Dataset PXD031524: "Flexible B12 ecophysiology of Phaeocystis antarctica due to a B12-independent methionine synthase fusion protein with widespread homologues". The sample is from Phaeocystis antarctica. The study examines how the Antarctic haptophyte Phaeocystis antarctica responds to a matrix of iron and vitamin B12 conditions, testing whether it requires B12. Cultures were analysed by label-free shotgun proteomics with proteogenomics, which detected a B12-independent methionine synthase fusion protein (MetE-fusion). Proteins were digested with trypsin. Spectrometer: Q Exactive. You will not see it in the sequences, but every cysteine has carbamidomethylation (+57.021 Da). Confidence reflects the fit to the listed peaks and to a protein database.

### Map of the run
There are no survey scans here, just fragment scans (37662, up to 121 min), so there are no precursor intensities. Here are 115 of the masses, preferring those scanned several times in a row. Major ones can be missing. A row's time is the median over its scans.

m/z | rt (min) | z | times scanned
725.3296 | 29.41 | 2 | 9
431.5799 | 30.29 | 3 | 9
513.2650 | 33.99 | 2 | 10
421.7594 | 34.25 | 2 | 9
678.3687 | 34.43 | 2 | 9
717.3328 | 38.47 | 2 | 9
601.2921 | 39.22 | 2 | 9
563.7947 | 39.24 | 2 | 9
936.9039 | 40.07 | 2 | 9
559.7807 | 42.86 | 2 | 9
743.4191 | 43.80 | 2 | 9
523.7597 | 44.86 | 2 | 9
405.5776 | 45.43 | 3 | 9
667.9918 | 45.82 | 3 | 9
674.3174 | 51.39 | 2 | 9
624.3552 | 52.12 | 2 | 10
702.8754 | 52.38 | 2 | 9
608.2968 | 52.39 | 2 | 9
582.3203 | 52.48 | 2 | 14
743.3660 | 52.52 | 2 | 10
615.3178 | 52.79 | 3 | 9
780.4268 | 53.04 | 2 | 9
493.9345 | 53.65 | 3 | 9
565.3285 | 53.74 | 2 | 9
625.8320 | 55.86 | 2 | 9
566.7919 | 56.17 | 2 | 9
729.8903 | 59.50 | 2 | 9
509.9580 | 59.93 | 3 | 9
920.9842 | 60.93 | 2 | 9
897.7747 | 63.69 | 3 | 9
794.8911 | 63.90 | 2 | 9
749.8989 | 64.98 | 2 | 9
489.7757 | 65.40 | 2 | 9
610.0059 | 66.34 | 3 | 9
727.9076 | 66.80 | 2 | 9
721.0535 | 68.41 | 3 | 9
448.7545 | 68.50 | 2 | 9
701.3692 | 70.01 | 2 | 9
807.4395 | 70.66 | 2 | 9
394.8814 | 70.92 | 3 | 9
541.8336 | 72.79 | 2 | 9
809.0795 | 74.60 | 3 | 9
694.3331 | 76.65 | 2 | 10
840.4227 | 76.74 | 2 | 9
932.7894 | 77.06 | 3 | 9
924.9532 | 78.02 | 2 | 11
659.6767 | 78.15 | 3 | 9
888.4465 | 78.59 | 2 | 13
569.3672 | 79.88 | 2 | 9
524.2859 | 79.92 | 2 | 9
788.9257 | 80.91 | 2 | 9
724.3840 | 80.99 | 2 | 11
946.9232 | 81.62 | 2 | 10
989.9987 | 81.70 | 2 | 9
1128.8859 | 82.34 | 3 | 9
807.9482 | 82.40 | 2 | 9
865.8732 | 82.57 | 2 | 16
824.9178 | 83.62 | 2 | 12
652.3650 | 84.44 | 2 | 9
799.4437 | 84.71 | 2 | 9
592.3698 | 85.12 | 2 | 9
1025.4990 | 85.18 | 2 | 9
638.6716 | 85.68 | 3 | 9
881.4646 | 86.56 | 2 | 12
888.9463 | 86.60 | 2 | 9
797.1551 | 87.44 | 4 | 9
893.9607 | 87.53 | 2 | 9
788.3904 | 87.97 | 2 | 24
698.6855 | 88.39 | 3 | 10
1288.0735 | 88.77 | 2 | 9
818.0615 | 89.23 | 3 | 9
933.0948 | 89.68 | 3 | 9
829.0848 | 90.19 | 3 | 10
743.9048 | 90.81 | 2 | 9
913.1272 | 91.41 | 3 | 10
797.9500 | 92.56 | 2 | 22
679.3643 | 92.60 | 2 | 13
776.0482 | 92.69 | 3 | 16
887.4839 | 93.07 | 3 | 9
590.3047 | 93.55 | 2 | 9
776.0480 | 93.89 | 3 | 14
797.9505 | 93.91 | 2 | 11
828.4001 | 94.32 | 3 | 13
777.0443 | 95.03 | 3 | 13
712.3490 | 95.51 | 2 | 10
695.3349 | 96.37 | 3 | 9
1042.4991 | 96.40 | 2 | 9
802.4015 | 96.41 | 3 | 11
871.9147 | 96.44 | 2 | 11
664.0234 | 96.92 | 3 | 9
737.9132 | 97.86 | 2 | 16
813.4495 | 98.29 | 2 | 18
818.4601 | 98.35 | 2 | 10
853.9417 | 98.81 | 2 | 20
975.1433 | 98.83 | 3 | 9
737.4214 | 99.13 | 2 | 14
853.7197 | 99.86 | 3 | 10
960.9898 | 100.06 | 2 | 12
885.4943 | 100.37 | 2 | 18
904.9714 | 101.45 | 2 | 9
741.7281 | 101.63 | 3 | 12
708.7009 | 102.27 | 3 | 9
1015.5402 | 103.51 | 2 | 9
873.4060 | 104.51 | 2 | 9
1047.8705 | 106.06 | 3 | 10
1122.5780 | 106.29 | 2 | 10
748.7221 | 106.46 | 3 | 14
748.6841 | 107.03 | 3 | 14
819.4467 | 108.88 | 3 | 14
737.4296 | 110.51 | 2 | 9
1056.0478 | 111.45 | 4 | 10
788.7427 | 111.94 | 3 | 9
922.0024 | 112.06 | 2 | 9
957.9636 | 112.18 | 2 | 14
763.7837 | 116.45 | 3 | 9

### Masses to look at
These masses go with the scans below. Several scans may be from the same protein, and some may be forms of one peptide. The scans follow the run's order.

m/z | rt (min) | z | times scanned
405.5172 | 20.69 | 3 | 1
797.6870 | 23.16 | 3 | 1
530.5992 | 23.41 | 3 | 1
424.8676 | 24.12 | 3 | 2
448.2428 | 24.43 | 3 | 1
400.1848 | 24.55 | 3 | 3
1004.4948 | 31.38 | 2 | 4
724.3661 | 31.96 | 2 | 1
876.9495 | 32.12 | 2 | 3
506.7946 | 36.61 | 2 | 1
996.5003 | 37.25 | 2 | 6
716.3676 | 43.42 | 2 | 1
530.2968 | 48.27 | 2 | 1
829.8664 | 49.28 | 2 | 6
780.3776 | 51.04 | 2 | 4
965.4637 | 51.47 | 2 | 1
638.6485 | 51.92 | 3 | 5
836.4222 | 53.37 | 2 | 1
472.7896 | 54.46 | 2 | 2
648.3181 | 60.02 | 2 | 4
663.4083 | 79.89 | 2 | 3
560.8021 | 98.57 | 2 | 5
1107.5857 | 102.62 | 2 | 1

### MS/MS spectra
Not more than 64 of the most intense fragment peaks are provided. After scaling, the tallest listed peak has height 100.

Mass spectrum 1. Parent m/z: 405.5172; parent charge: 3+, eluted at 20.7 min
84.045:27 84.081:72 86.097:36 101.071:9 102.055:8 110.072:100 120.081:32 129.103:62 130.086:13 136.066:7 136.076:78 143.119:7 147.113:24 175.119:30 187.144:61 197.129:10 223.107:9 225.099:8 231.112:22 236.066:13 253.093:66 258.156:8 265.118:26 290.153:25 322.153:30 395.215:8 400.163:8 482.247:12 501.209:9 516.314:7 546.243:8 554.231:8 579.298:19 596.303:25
Peaks accounted for:
m/z 175.119: y1+
m/z 322.153: y2+
m/z 546.243: y4+
m/z 253.093: b2+
m/z 400.163: b3+
m/z 501.209: b4+
m/z 258.156: y2-CH4SO+
m/z 395.215: y3-CH4SO+
m/z 482.247: y4-CH4SO+
m/z 579.298: y5-CH4SO+
m/z 554.231: b5-H2O+
m/z 225.099: a2+
m/z 110.072: imm(H)
m/z 120.081: imm(F)
Sequence: DHFTAPSHM(+15.99)R (confidence 0.99)
Source protein: KOW domain-containing protein (PANT1444_LOCUS5084, A0A7S0HHD8)

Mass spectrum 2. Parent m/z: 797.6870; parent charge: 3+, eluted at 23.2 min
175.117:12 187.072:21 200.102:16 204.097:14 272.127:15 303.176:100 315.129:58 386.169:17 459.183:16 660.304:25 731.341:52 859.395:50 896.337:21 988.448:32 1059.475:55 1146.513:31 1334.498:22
Peaks accounted for:
m/z 175.117: y1+
m/z 303.176: y2+
m/z 660.304: y5+
m/z 731.341: y6+
m/z 859.395: y7+
m/z 988.448: y8+
m/z 1059.475: y9+
m/z 1146.513: y10+
m/z 187.072: b2+
m/z 315.129: b3+
m/z 386.169: b4+
m/z 200.102: AQ internal
Sequence: DAQASSVGDTNAQSAEQAQNDQR (confidence 0.99)
Source protein: Uncharacterized protein (PANT1444_LOCUS20159, A0A7S0NF97)

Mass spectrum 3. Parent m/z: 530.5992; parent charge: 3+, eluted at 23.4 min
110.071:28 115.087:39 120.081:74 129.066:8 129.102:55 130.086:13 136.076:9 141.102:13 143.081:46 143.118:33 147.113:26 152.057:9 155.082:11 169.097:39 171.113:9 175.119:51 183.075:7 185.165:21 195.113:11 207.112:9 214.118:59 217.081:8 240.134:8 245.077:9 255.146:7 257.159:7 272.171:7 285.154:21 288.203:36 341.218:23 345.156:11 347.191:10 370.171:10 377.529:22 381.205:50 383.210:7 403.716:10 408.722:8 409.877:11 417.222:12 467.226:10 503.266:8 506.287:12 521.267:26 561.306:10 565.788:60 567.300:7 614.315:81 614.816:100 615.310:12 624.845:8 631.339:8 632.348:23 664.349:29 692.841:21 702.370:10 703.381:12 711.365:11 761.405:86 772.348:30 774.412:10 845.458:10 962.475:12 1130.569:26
Peaks accounted for:
m/z 175.119: y1+
m/z 272.171: y2+
m/z 567.300: y5+
m/z 664.349: y6+
m/z 761.405: y7+
m/z 381.205: y7++
m/z 962.475: y9+
m/z 1130.569: y11+
m/z 565.788: y11++
m/z 614.315: y12++
m/z 409.877: y12+++
m/z 255.146: y2-NH3+
m/z 345.156: b3-H2O+
m/z 207.112: a2+
m/z 370.171: PASN internal
m/z 467.226: PPASN internal
m/z 110.071: imm(H)
m/z 120.081: imm(F)
m/z 614.816: y12++ isotope
Sequence: FSQPPASNPPSHAPR (confidence 0.99)
Source protein: Uncharacterized protein (PANT1444_LOCUS3905, A0A7S0E4Y9)

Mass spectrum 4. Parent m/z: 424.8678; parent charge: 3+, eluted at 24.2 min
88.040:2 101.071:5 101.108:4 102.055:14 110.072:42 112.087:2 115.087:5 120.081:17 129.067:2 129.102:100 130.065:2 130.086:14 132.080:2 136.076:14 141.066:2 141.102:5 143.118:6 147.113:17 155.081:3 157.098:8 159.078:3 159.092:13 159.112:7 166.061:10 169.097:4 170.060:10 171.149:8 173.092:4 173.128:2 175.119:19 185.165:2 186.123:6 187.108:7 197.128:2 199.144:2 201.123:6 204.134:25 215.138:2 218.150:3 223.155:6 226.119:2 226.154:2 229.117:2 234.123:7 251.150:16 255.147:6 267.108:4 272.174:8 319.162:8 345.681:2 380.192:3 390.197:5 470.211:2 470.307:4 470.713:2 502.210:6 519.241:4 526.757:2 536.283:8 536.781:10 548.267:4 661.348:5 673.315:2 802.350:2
Peaks accounted for:
m/z 147.113: y1+
m/z 204.134: y2+
m/z 319.162: y3+
m/z 390.197: y4+
m/z 519.241: y5+
m/z 502.210: y9++
m/z 157.098: b2+
m/z 536.283: b5+
m/z 130.086: y1-NH3+
m/z 186.123: y2-H2O+
m/z 187.108: y2-NH3+
m/z 673.315: y7-CH4SO+
m/z 470.211: y9-CH4SO++
m/z 129.102: a2+
m/z 223.155: LH-CO internal
m/z 251.150: LH internal
m/z 267.108: HE internal
m/z 380.192: LHE internal
m/z 88.040: imm(D)
m/z 101.108: imm(K)
m/z 102.055: imm(E)
m/z 110.072: imm(H)
m/z 470.713: y9-CH4SO++ isotope
Sequence: GVLHEAM(+15.99)EADGK (confidence 0.99)
Source protein: Beta-ketoacyl synthase C-terminal domain-containing protein (PANT1444_LOCUS3992, A0A7S0E8P5)

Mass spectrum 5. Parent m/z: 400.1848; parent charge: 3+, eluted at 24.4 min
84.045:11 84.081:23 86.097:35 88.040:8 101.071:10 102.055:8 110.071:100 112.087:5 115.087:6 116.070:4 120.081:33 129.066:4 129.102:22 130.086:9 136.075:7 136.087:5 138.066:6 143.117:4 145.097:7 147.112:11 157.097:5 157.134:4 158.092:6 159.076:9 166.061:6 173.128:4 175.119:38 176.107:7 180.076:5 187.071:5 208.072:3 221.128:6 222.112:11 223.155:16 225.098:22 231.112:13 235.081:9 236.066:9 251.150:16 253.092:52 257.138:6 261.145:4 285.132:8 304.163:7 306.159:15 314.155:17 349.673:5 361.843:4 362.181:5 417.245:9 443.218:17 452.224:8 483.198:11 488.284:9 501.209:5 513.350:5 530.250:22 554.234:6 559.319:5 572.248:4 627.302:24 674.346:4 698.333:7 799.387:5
Compared with scan 1, the neutral mass is about 16.00 Da lighter. The peaks in common include scan 1's b2+, b4+ and y1+. Shifted by that mass: scan 1's y2+ to 306.159, y4+ to 530.250.
Peaks accounted for:
m/z 175.119: y1+
m/z 306.159: y2+
m/z 443.218: y3+
m/z 222.112: y3++
m/z 530.250: y4+
m/z 627.302: y5+
m/z 314.155: y5++
m/z 698.333: y6+
m/z 349.673: y6++
m/z 799.387: y7+
m/z 361.843: y9+++
m/z 253.092: b2+
m/z 501.209: b4+
m/z 572.248: b5+
m/z 158.092: y1-NH3+
m/z 235.081: b2-H2O+
m/z 483.198: b4-H2O+
m/z 554.234: b5-H2O+
m/z 88.040: a1+
m/z 225.098: a2+
m/z 257.138: HF-CO internal
m/z 285.132: HF internal
m/z 110.071: imm(H)
m/z 112.087: imm(R-NH3)
m/z 120.081: imm(F)
m/z 362.181: y9+++ isotope
Sequence: DHFTAPSHMR (confidence 0.99)
Source protein: KOW domain-containing protein (PANT1444_LOCUS5084, A0A7S0HHD8)

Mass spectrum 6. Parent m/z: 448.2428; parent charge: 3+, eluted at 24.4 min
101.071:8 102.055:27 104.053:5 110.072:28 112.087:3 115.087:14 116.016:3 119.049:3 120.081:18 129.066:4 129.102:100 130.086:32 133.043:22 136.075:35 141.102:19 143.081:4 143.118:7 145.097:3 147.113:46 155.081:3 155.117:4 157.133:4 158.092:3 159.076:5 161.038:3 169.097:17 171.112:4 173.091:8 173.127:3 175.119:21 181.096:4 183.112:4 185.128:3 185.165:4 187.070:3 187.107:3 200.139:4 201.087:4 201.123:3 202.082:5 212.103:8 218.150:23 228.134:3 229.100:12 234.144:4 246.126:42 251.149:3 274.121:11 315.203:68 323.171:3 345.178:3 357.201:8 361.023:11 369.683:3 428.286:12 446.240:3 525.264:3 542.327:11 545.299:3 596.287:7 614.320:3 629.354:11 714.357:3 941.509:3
Peaks accounted for:
m/z 147.113: y1+
m/z 218.150: y2+
m/z 315.203: y3+
m/z 428.286: y4+
m/z 542.327: y5+
m/z 629.354: y6+
m/z 941.509: y9+
m/z 274.121: b2+
m/z 714.357: b6+
m/z 129.102: y1-H2O+
m/z 130.086: y1-NH3+
m/z 200.139: y2-H2O+
m/z 201.123: y2-NH3+
m/z 357.201: y7-NH3++
m/z 596.287: b5-NH3+
m/z 133.043: a1+
m/z 246.126: a2+
m/z 141.102: PA-CO internal
m/z 169.097: PA internal
m/z 202.082: SN internal
m/z 212.103: PN internal
m/z 228.134: NL internal
Sequence: CIKPNTSNLPAK (confidence 0.99)
Source protein: Myosin motor domain-containing protein (PANT1444_LOCUS10957, A0A7S0HPW0)

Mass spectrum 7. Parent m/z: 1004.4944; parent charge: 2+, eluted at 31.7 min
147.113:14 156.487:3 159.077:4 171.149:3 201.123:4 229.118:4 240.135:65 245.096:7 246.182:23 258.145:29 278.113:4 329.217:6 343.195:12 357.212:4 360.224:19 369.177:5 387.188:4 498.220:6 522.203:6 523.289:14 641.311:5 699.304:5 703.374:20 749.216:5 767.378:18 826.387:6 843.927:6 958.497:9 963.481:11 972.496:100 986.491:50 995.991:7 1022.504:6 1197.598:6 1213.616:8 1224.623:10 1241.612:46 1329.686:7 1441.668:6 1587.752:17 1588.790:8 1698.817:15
Peaks accounted for:
m/z 147.113: y1+
m/z 246.182: y2+
m/z 360.224: y3+
m/z 523.289: y4+
m/z 767.378: y6+
m/z 1022.504: y9+
m/z 826.387: y14++
m/z 159.077: b2+
m/z 258.145: b3+
m/z 357.212: b4+
m/z 986.491: b9+
m/z 1241.612: b12+
m/z 343.195: y3-NH3+
m/z 703.374: y6-CH4SO+
m/z 1329.686: y12-CH4SO+
m/z 240.135: b3-H2O+
m/z 1698.817: b16-CH4SO+
m/z 329.217: a4+
m/z 958.497: a9+
m/z 1213.616: a12+
m/z 972.496: prec-CH4SO++
m/z 995.991: prec-NH3++
m/z 201.123: TV internal
m/z 229.118: VE internal
m/z 245.096: PM(+15.99) internal
m/z 278.113: YN internal
m/z 522.203: PM(+15.99)YN internal
Sequence: GTVVEETNRPGTPM(+15.99)YNVK (confidence 0.99)
Source protein: Tr-type G domain-containing protein (PANT1444_LOCUS1157, A0A7S0E0A0)

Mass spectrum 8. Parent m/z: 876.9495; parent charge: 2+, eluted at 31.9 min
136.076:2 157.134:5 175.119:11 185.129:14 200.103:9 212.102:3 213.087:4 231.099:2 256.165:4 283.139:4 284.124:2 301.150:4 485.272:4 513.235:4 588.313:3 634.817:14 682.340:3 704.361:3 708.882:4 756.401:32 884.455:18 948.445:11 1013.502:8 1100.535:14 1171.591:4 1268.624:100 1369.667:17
Peaks accounted for:
m/z 175.119: y1+
m/z 588.313: y6+
m/z 756.401: y8+
m/z 884.455: y9+
m/z 1013.502: y10+
m/z 1100.535: y11+
m/z 1268.624: y13+
m/z 634.817: y13++
m/z 1369.667: y14+
m/z 185.129: b2+
m/z 256.165: b3+
m/z 485.272: b5+
m/z 157.134: a2+
m/z 200.103: AQ internal
m/z 283.139: PAGG internal
m/z 301.150: AQT internal
m/z 513.235: PASEQ internal
Sequence: ALAQTPASEQPAGGGLER (confidence 0.99)
Source protein: UDP-glucose 6-dehydrogenase (PANT1444_LOCUS1727, A0A7S0DZY5)

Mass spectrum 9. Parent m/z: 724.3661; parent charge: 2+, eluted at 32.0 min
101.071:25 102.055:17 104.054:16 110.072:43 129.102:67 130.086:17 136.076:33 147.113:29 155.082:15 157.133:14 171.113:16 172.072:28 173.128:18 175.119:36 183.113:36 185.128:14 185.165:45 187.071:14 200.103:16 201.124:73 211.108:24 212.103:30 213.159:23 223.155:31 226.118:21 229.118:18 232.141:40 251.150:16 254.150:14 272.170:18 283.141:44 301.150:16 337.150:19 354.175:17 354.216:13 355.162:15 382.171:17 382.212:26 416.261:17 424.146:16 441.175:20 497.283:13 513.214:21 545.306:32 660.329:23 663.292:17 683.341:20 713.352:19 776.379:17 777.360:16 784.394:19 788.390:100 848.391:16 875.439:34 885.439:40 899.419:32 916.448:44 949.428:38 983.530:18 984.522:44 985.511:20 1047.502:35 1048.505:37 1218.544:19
Peaks accounted for:
m/z 175.119: y1+
m/z 232.141: y2+
m/z 777.360: y7+
m/z 848.391: y8+
m/z 949.428: y9+
m/z 1048.505: y10+
m/z 660.329: y13++
m/z 200.103: b3+
m/z 301.150: b4+
m/z 713.352: y7-CH4SO+
m/z 784.394: y8-CH4SO+
m/z 885.439: y9-CH4SO+
m/z 283.141: b4-H2O+
m/z 382.212: b5-H2O+
m/z 101.071: a2+
m/z 104.054: imm(M)
Sequence: AGATVVTASVM(+15.99)PDGR (confidence 0.99)
Source protein: DJ-1/PfpI domain-containing protein (PANT1444_LOCUS12911, A0A7S0ETD5)

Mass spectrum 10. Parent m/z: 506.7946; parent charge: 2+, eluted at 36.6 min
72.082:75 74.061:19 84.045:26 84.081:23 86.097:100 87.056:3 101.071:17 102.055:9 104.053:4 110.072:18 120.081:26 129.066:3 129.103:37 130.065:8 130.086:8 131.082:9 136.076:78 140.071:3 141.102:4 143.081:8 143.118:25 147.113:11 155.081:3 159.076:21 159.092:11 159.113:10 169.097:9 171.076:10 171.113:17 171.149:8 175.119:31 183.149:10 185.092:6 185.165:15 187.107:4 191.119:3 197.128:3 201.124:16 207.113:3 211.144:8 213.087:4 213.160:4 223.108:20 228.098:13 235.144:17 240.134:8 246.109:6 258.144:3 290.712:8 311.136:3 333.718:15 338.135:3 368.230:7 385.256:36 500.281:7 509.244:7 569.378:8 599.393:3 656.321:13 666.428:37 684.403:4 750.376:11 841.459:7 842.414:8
Peaks accounted for:
m/z 175.119: y1+
m/z 385.256: y3+
m/z 569.378: y5+
m/z 666.428: y6+
m/z 333.718: y6++
m/z 159.076: b2+
m/z 246.109: b3+
m/z 368.230: y3-NH3+
m/z 228.098: b3-H2O+
m/z 74.061: a1+
m/z 131.082: a2+
m/z 86.097: imm(L/I)
Sequence: TGSTPAIPLR (confidence 0.99)
Source protein: Uncharacterized protein (PANT1444_LOCUS9349, A0A7S0EKJ9)

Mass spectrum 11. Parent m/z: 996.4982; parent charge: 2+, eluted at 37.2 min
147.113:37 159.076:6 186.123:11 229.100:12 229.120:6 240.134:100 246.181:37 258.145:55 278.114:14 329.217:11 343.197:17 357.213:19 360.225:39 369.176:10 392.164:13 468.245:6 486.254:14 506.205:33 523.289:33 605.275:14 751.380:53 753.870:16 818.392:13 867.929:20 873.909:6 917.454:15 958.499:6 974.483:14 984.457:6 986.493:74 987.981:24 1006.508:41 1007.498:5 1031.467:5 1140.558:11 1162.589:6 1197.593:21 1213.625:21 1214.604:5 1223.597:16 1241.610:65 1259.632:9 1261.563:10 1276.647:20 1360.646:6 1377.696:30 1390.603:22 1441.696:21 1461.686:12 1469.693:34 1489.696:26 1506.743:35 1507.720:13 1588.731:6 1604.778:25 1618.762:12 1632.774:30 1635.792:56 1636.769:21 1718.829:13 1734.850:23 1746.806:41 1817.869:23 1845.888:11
Against scan 7, this peptide measures about 15.99 Da lighter. Shared peaks include scan 7's b3+, b4+, b9+, b12+, y1+, y2+, y3+ and y4+. Shifted by that mass, divided by the ion's charge: that scan's y6+ to 751.380, y9+ to 1006.508, y14++ to 818.392.
Peaks accounted for:
m/z 147.113: y1+
m/z 246.181: y2+
m/z 360.225: y3+
m/z 523.289: y4+
m/z 751.380: y6+
m/z 1006.508: y9+
m/z 1162.589: y10+
m/z 1276.647: y11+
m/z 1377.696: y12+
m/z 1506.743: y13+
m/z 753.870: y13++
m/z 1635.792: y14+
m/z 818.392: y14++
m/z 1734.850: y15+
m/z 867.929: y15++
m/z 917.454: y16++
m/z 159.076: b2+
m/z 258.145: b3+
m/z 357.213: b4+
m/z 486.254: b5+
m/z 986.493: b9+
m/z 1140.558: b11+
m/z 1241.610: b12+
m/z 1469.693: b14+
m/z 1632.774: b15+
m/z 1746.806: b16+
m/z 873.909: b16++
m/z 1845.888: b17+
m/z 343.197: y3-NH3+
m/z 1259.632: y11-NH3+
m/z 1360.646: y12-NH3+
m/z 1489.696: y13-NH3+
m/z 1618.762: y14-NH3+
m/z 240.134: b3-H2O+
m/z 468.245: b5-H2O+
m/z 1223.597: b12-H2O+
m/z 329.217: a4+
m/z 958.499: a9+
m/z 1213.625: a12+
m/z 1604.778: a15+
m/z 987.981: prec-NH3++
m/z 229.100: PM internal
m/z 229.120: VE internal
m/z 278.114: YN internal
m/z 392.164: PMY internal
m/z 506.205: PMYN internal
m/z 605.275: PMYNV internal
Sequence: GTVVEETNRPGTPMYNVK (confidence 0.99)
Source protein: Tr-type G domain-containing protein (PANT1444_LOCUS1157, A0A7S0E0A0)

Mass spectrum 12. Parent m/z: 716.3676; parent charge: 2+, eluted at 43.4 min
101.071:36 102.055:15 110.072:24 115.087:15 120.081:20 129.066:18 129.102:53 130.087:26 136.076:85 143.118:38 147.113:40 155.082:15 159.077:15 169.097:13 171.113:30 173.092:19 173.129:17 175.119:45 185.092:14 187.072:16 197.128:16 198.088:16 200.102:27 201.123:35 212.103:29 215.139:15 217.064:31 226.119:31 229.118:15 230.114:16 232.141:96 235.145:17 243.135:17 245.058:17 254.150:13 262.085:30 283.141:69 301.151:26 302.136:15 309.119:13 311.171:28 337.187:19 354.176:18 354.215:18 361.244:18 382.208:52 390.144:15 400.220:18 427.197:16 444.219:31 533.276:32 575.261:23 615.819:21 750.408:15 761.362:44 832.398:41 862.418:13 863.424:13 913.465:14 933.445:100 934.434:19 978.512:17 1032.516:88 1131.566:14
Relative to scan 9, this peptide measures about 16.00 Da lighter. Shared peaks include scan 9's b3+, b4+, y1+ and y2+. Shifted by that mass: that scan's y7+ to 761.362, y8+ to 832.398, y9+ to 933.445, y10+ to 1032.516.
Peaks accounted for:
m/z 175.119: y1+
m/z 232.141: y2+
m/z 444.219: y4+
m/z 575.261: y5+
m/z 761.362: y7+
m/z 832.398: y8+
m/z 933.445: y9+
m/z 1032.516: y10+
m/z 129.066: b2+
m/z 200.102: b3+
m/z 301.151: b4+
m/z 400.220: b5+
m/z 427.197: y4-NH3+
m/z 283.141: b4-H2O+
m/z 382.208: b5-H2O+
m/z 101.071: a2+
m/z 155.082: AT-H2O internal
m/z 159.077: AS internal
m/z 173.092: AT internal
m/z 173.129: TV-CO internal
m/z 201.123: TV internal
m/z 212.103: GAT-H2O internal
m/z 230.114: GAT internal
Sequence: AGATVVTASVMPDGR (confidence 0.99)
Source protein: DJ-1/PfpI domain-containing protein (PANT1444_LOCUS12911, A0A7S0ETD5)

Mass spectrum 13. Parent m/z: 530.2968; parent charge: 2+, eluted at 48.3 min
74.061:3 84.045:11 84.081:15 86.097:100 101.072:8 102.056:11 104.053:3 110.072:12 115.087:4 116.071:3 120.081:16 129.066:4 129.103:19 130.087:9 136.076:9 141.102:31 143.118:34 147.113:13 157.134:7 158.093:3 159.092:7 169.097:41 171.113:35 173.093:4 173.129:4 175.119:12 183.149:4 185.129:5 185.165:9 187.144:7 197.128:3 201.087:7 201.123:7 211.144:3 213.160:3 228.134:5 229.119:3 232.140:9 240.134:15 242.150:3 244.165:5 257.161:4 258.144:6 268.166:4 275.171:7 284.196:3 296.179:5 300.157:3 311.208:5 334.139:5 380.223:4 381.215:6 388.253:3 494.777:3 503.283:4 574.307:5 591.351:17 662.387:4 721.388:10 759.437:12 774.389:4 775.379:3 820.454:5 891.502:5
Peaks accounted for:
m/z 147.113: y1+
m/z 381.215: y3+
m/z 591.351: y5+
m/z 296.179: y5++
m/z 662.387: y6+
m/z 759.437: y7+
m/z 380.223: y7++
m/z 171.113: b2+
m/z 300.157: b3+
m/z 129.103: y1-H2O+
m/z 130.087: y1-NH3+
m/z 143.118: a2+
m/z 141.102: PA-CO internal
m/z 169.097: PA internal
m/z 173.093: AE-CO internal
m/z 173.129: LS-CO internal
m/z 183.149: PL-CO internal
m/z 201.087: AE internal
m/z 201.123: LS internal
m/z 211.144: PL internal
m/z 84.045: imm(E-H2O)
m/z 84.081: imm(K-NH3)
m/z 86.097: imm(L/I)
m/z 102.056: imm(E)
m/z 120.081: imm(F)
Sequence: VAEPAPLSFK with an M+1 precursor (confidence 0.90)
Source protein: Uncharacterized protein (PANT1444_LOCUS2841, A0A7S0HBJ4)

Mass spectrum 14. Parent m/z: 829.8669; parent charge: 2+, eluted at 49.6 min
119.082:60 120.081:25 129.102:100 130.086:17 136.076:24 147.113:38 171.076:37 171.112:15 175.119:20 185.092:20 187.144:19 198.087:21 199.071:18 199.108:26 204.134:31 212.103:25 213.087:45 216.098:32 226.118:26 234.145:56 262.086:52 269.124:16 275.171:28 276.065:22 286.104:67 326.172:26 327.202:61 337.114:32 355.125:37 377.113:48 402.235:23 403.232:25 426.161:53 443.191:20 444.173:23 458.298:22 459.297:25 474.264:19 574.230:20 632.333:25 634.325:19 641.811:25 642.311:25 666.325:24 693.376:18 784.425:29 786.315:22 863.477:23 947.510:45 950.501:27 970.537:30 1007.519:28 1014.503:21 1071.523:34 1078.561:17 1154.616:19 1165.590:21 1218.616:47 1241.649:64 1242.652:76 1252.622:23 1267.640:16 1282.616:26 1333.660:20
Peaks accounted for:
m/z 147.113: y1+
m/z 234.145: y2+
m/z 1014.503: y8+
m/z 1071.523: y9+
m/z 1282.616: y11+
m/z 641.811: y11++
m/z 262.086: b2+
m/z 377.113: b3+
m/z 129.102: y1-H2O+
m/z 130.086: y1-NH3+
m/z 950.501: y8-CH4SO+
m/z 1007.519: y9-CH4SO+
m/z 1218.616: y11-CH4SO+
m/z 136.076: imm(Y)
m/z 642.311: y11++ isotope
Sequence: TCDPNGPLM(+15.99)M(+15.99)YISK (confidence 0.90)
Source protein: Tr-type G domain-containing protein (PANT1444_LOCUS1157, A0A7S0E0A0)

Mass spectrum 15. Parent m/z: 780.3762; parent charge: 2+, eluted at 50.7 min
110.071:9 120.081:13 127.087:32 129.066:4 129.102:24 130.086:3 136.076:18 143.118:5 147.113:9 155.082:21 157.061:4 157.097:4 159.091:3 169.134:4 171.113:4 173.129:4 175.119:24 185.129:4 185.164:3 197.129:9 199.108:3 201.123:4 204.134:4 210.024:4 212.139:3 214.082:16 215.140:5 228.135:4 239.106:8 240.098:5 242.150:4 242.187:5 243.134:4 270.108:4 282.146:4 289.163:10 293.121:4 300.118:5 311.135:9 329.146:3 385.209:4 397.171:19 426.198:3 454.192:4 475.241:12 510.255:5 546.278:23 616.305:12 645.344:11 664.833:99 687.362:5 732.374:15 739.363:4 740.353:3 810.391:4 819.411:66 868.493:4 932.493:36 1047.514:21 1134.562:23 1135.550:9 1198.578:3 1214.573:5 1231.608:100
Peaks accounted for:
m/z 175.119: y1+
m/z 289.163: y2+
m/z 475.241: y3+
m/z 546.278: y4+
m/z 645.344: y5+
m/z 732.374: y6+
m/z 819.411: y7+
m/z 932.493: y8+
m/z 1047.514: y9+
m/z 1134.562: y10+
m/z 1231.608: y11+
m/z 616.305: y11++
m/z 664.833: y12++
m/z 329.146: b4+
m/z 426.198: b5+
m/z 1214.573: y11-NH3+
m/z 157.061: b2-H2O+
m/z 214.082: b3-H2O+
m/z 311.135: b4-H2O+
m/z 127.087: GP-CO internal
m/z 143.118: VA-CO internal
m/z 155.082: GP internal
m/z 171.113: VA internal
m/z 173.129: IS-CO internal
m/z 201.123: IS internal
m/z 282.146: PPS internal
m/z 300.118: PSD internal
m/z 397.171: PPSD internal
m/z 510.255: PPSDI internal
m/z 159.091: imm(W)
Sequence: SSGPPSDISSVAWNR (confidence 0.99)
Source protein: Sec16 Sec23-binding domain-containing protein (PANT1444_LOCUS15720, A0A6T7T6A7)

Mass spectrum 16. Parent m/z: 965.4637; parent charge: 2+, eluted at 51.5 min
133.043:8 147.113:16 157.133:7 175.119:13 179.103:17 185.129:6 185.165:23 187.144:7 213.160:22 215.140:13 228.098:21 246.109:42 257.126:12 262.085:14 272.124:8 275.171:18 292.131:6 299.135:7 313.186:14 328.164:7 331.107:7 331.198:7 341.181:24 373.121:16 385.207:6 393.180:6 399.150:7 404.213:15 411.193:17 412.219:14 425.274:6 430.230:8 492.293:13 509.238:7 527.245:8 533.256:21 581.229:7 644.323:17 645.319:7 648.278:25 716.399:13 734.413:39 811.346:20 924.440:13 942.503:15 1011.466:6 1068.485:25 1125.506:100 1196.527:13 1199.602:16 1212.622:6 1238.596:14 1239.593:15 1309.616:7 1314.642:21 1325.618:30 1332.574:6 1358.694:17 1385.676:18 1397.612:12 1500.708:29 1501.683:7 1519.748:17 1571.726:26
Peaks accounted for:
m/z 147.113: y1+
m/z 411.193: y3+
m/z 734.413: y6+
m/z 942.503: y8+
m/z 1199.602: y11+
m/z 1314.642: y12+
m/z 1385.676: y13+
m/z 1500.708: y14+
m/z 1571.726: y15+
m/z 246.109: b3+
m/z 430.230: b5+
m/z 1196.527: b13+
m/z 1519.748: b16+
m/z 292.131: y2-H2O+
m/z 393.180: y3-H2O+
m/z 716.399: y6-H2O+
m/z 228.098: b3-H2O+
m/z 341.181: b4-H2O+
m/z 412.219: b5-H2O+
m/z 527.245: b6-H2O+
m/z 425.274: PIIT internal
Sequence: SGTLADADAADAHPIITM(+31.99)K (confidence 0.90)
Source protein: Tr-type G domain-containing protein (PANT1444_LOCUS1157, A0A7S0E0A0)

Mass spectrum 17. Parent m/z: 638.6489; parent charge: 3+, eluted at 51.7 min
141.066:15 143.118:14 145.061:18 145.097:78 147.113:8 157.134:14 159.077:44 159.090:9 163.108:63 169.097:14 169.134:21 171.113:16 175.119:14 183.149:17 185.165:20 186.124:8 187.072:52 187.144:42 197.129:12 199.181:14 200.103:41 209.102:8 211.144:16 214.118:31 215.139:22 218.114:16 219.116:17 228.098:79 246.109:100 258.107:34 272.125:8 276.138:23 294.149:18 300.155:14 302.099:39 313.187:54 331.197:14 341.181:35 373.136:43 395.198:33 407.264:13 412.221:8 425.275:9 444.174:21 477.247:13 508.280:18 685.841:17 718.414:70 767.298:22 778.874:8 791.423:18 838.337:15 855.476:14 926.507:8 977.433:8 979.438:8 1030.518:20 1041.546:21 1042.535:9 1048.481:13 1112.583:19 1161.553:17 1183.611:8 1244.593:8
Compared with scan 16, the neutral mass is about 15.99 Da lighter. Recurring here: that scan's b3+ and y1+. Moved by the same mass: scan 16's y3+ to 395.198, y6+ to 718.414, y8+ to 926.507, y11+ to 1183.611.
Peaks accounted for:
m/z 147.113: y1+
m/z 294.149: y2+
m/z 395.198: y3+
m/z 508.280: y4+
m/z 718.414: y6+
m/z 855.476: y7+
m/z 926.507: y8+
m/z 1041.546: y9+
m/z 1112.583: y10+
m/z 1183.611: y11+
m/z 145.061: b2+
m/z 246.109: b3+
m/z 276.138: y2-H2O+
m/z 331.197: y3-CH4SO+
m/z 228.098: b3-H2O+
m/z 341.181: b4-H2O+
m/z 412.221: b5-H2O+
m/z 218.114: a3+
m/z 258.107: ADA internal
m/z 300.155: LAD internal
m/z 302.099: DAD internal
m/z 373.136: ADAD internal
m/z 425.275: PIIT internal
Sequence: SGTLADADAADAHPIITM(+15.99)K (confidence 0.99)
Source protein: Tr-type G domain-containing protein (PANT1444_LOCUS1157, A0A7S0E0A0)

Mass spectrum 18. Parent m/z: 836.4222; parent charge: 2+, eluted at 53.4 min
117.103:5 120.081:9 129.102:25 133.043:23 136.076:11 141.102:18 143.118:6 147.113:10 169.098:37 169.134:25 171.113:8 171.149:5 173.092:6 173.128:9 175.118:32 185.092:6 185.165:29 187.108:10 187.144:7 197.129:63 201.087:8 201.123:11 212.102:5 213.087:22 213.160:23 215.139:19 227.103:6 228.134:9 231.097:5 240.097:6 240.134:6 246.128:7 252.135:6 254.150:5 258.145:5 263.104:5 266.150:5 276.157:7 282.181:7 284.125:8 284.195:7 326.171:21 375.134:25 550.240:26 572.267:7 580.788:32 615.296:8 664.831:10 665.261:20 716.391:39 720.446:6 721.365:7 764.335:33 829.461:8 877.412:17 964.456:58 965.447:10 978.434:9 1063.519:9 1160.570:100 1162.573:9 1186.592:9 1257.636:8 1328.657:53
Peaks accounted for:
m/z 175.118: y1+
m/z 550.240: y4+
m/z 665.261: y5+
m/z 764.335: y6+
m/z 877.412: y7+
m/z 964.456: y8+
m/z 1063.519: y9+
m/z 1160.570: y10+
m/z 580.788: y10++
m/z 1328.657: y12+
m/z 664.831: y12++
m/z 215.139: b2+
m/z 572.267: y10-NH3++
m/z 197.129: b2-H2O+
m/z 326.171: b3-H2O+
m/z 187.144: a2+
m/z 141.102: PA-CO internal
m/z 169.098: PA internal
m/z 173.128: SI-CO internal
m/z 185.165: IV-CO internal
m/z 187.108: VS internal
m/z 201.123: SI internal
m/z 213.087: TE-H2O internal
m/z 213.160: IV internal
m/z 227.103: EP internal
m/z 231.097: TE internal
m/z 266.150: PAP internal
m/z 375.134: VDC internal
m/z 133.043: imm(C(cam))
Sequence: LTEPAPVSIVDCSQR (confidence 0.99)
Source protein: Hexosyltransferase (PANT1444_LOCUS21374, A0A7S0I5Q5)

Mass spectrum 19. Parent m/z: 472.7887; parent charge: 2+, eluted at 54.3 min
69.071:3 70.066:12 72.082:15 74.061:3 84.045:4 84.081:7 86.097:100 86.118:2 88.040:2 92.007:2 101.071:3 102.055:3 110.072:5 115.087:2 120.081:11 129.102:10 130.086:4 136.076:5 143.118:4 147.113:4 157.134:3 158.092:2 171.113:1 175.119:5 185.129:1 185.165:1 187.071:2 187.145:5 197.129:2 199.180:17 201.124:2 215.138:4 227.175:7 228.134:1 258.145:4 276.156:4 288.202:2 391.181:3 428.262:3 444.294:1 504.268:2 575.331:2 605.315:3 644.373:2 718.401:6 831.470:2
Peaks accounted for: none made
Sequence: no reliable match

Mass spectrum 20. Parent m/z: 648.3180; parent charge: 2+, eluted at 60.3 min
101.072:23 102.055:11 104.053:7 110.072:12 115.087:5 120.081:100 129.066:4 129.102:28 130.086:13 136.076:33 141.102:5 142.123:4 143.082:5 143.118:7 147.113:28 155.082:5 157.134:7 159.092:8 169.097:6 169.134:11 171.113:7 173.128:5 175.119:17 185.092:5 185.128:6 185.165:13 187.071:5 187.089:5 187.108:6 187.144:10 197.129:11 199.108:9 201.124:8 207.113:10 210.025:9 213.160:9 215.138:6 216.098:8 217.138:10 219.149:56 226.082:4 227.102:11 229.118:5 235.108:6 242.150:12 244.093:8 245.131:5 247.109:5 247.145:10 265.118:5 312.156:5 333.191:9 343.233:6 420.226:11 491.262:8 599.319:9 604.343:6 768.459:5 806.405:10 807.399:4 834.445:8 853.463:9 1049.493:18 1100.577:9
Peaks accounted for:
m/z 147.113: y1+
m/z 333.191: y2+
m/z 420.226: y3+
m/z 491.262: y4+
m/z 604.343: y5+
m/z 806.405: y7+
m/z 1049.493: y9+
m/z 247.145: b2+
m/z 129.102: y1-H2O+
m/z 130.086: y1-NH3+
m/z 219.149: a2+
m/z 102.055: imm(E)
m/z 120.081: imm(F)
m/z 159.092: imm(W)
Sequence: FVNESDLASWK (confidence 0.99)
Source protein: Sec16 Sec23-binding domain-containing protein (PANT1444_LOCUS15720, A0A6T7T6A7)

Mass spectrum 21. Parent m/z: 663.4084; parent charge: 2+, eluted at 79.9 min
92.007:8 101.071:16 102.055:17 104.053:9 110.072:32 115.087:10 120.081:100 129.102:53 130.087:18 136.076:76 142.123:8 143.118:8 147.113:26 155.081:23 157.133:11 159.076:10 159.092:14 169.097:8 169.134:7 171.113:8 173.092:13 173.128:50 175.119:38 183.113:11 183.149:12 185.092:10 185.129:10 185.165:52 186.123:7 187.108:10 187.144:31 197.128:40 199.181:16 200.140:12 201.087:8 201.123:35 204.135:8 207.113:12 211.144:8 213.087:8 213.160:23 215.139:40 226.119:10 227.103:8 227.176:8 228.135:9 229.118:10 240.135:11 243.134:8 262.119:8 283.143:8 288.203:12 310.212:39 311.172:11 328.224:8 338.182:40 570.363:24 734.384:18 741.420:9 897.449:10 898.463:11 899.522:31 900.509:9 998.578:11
Peaks accounted for:
m/z 147.113: y1+
m/z 570.363: y6+
m/z 899.522: y9+
m/z 998.578: y10+
m/z 215.139: b2+
m/z 328.224: b3+
m/z 129.102: y1-H2O+
m/z 130.087: y1-NH3+
m/z 197.128: b2-H2O+
m/z 310.212: b3-H2O+
m/z 187.144: a2+
m/z 240.135: PAA internal
m/z 311.172: PAAA internal
m/z 102.055: imm(E)
Sequence: ITLVSLEPAAALK (confidence 0.90)
Source protein: UDP-glucose:glycoprotein glucosyltransferase (PANT1444_LOCUS22138, A0A7S0NGR9)

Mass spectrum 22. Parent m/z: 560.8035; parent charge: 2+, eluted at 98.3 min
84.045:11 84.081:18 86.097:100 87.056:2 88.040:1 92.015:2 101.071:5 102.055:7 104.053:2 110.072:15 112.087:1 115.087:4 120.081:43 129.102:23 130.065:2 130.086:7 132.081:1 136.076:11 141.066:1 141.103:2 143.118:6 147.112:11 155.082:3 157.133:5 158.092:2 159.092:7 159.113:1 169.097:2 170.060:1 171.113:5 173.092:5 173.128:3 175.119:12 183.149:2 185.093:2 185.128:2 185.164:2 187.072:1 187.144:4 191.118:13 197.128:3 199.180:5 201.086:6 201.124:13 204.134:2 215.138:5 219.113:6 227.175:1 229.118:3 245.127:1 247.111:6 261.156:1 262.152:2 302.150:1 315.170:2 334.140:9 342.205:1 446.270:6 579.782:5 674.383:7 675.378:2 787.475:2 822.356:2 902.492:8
Peaks accounted for:
m/z 175.119: y1+
m/z 262.152: y2+
m/z 446.270: y4+
m/z 674.383: y6+
m/z 787.475: y7+
m/z 902.492: y8+
m/z 219.113: b2+
m/z 334.140: b3+
m/z 158.092: y1-NH3+
m/z 245.127: y2-NH3+
m/z 191.118: a2+
m/z 157.133: AL-CO internal
m/z 173.128: LS-CO internal
m/z 185.128: AL internal
m/z 187.072: DA internal
m/z 199.180: LL-CO internal
m/z 201.124: LS internal
m/z 227.175: LL internal
m/z 229.118: DL internal
m/z 342.205: DLL internal
m/z 86.097: imm(L/I)
m/z 88.040: imm(D)
m/z 112.087: imm(R-NH3)
m/z 120.081: imm(F)
Sequence: AFDLLDALSR (confidence 0.99)
Source protein: Uncharacterized protein (PANT1444_LOCUS2841, A0A7S0HBJ4)

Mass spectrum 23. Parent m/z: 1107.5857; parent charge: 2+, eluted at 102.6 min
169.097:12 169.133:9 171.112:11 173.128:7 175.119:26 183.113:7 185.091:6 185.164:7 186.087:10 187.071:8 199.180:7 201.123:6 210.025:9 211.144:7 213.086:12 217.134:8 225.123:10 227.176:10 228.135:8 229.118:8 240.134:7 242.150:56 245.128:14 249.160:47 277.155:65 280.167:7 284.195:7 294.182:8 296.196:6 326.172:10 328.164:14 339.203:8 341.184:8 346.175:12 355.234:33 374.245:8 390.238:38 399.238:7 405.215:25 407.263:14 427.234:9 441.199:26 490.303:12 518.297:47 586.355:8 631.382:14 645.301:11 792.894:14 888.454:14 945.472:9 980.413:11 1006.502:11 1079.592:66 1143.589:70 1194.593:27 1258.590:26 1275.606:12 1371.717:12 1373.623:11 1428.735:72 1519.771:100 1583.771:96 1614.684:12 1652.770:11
Peaks accounted for:
m/z 175.119: y1+
m/z 888.454: y8+
m/z 945.472: y9+
m/z 1143.589: y11+
m/z 1258.590: y12+
m/z 1373.623: y13+
m/z 1583.771: y15+
m/z 277.155: b2+
m/z 390.238: b3+
m/z 518.297: b4+
m/z 631.382: b5+
m/z 1519.771: y15-CH4SO+
m/z 249.160: a2+
m/z 490.303: a4+
m/z 240.134: PAA internal
m/z 242.150: AAV internal
m/z 284.195: AVL internal
m/z 326.172: PLD internal
m/z 339.203: QLP internal
m/z 355.234: LLQ internal
m/z 441.199: PLDD internal
Sequence: YLLQLPLDDPTGPAAVLM(+15.99)DR (confidence 0.99)
Source protein: Sec16 Sec23-binding domain-containing protein (PANT1444_LOCUS15720, A0A6T7T6A7)

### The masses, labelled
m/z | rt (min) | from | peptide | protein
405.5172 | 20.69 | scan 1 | DHFTAPSHM(+15.99)R | KOW domain-containing protein (A0A7S0HHD8)
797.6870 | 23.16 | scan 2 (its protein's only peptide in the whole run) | DAQASSVGDTNAQSAEQAQNDQR | Uncharacterized protein (A0A7S0NF97) (rests on one peptide)
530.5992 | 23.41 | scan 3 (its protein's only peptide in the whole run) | FSQPPASNPPSHAPR | Uncharacterized protein (A0A7S0E4Y9) (rests on one peptide)
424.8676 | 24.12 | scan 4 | GVLHEAM(+15.99)EADGK | Beta-ketoacyl synthase C-terminal domain-containing protein (A0A7S0E8P5)
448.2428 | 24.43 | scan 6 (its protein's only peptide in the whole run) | CIKPNTSNLPAK | Myosin motor domain-containing protein (A0A7S0HPW0) (rests on one peptide)
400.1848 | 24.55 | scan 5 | DHFTAPSHMR | KOW domain-containing protein (A0A7S0HHD8)
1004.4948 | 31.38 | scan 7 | GTVVEETNRPGTPM(+15.99)YNVK | Tr-type G domain-containing protein (A0A7S0E0A0)
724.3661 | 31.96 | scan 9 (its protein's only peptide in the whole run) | AGATVVTASVM(+15.99)PDGR | DJ-1/PfpI domain-containing protein (A0A7S0ETD5) (rests on one peptide)
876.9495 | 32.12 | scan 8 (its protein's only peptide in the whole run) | ALAQTPASEQPAGGGLER | UDP-glucose 6-dehydrogenase (A0A7S0DZY5) (rests on one peptide)
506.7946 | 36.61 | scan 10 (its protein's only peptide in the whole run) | TGSTPAIPLR | Uncharacterized protein (A0A7S0EKJ9) (rests on one peptide)
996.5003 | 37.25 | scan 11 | GTVVEETNRPGTPMYNVK | Tr-type G domain-containing protein (A0A7S0E0A0)
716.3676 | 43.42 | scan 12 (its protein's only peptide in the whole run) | AGATVVTASVMPDGR | DJ-1/PfpI domain-containing protein (A0A7S0ETD5) (rests on one peptide)
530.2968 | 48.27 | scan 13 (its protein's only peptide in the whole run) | VAEPAPLSFK with an M+1 precursor | Uncharacterized protein (A0A7S0HBJ4) (rests on one peptide)
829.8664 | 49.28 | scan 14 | TCDPNGPLM(+15.99)M(+15.99)YISK | Tr-type G domain-containing protein (A0A7S0E0A0)
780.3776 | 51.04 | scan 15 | SSGPPSDISSVAWNR | Sec16 Sec23-binding domain-containing protein (A0A6T7T6A7)
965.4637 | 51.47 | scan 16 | SGTLADADAADAHPIITM(+31.99)K | Tr-type G domain-containing protein (A0A7S0E0A0)
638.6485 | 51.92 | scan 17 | SGTLADADAADAHPIITM(+15.99)K | Tr-type G domain-containing protein (A0A7S0E0A0)
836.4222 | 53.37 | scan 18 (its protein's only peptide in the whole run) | LTEPAPVSIVDCSQR | Hexosyltransferase (A0A7S0I5Q5) (rests on one peptide)
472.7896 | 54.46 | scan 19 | not assigned | -
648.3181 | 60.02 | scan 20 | FVNESDLASWK | Sec16 Sec23-binding domain-containing protein (A0A6T7T6A7)
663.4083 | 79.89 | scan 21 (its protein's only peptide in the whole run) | ITLVSLEPAAALK | UDP-glucose:glycoprotein glucosyltransferase (A0A7S0NGR9) (rests on one peptide)
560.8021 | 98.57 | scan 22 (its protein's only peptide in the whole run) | AFDLLDALSR | Uncharacterized protein (A0A7S0HBJ4) (rests on one peptide)
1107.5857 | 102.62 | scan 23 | YLLQLPLDDPTGPAAVLM(+15.99)DR | Sec16 Sec23-binding domain-containing protein (A0A6T7T6A7)

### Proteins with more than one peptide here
- Scans 7, 11, 14, 16 and 17: 3 peptides of Tr-type G domain-containing protein (PANT1444_LOCUS1157, A0A7S0E0A0). These scans cover residues 369-382, 464-482 and 760-777 of its 849 residues.
- Scans 13 and 22: 2 peptides of Uncharacterized protein (PANT1444_LOCUS2841, A0A7S0HBJ4). These scans cover residues 495-504 and 918-927 of its 993 residues.
- Scans 15, 20 and 23: 3 peptides of Sec16 Sec23-binding domain-containing protein (PANT1444_LOCUS15720, A0A6T7T6A7). These scans cover residues 188-202, 618-628 and 742-761 of its 948 residues.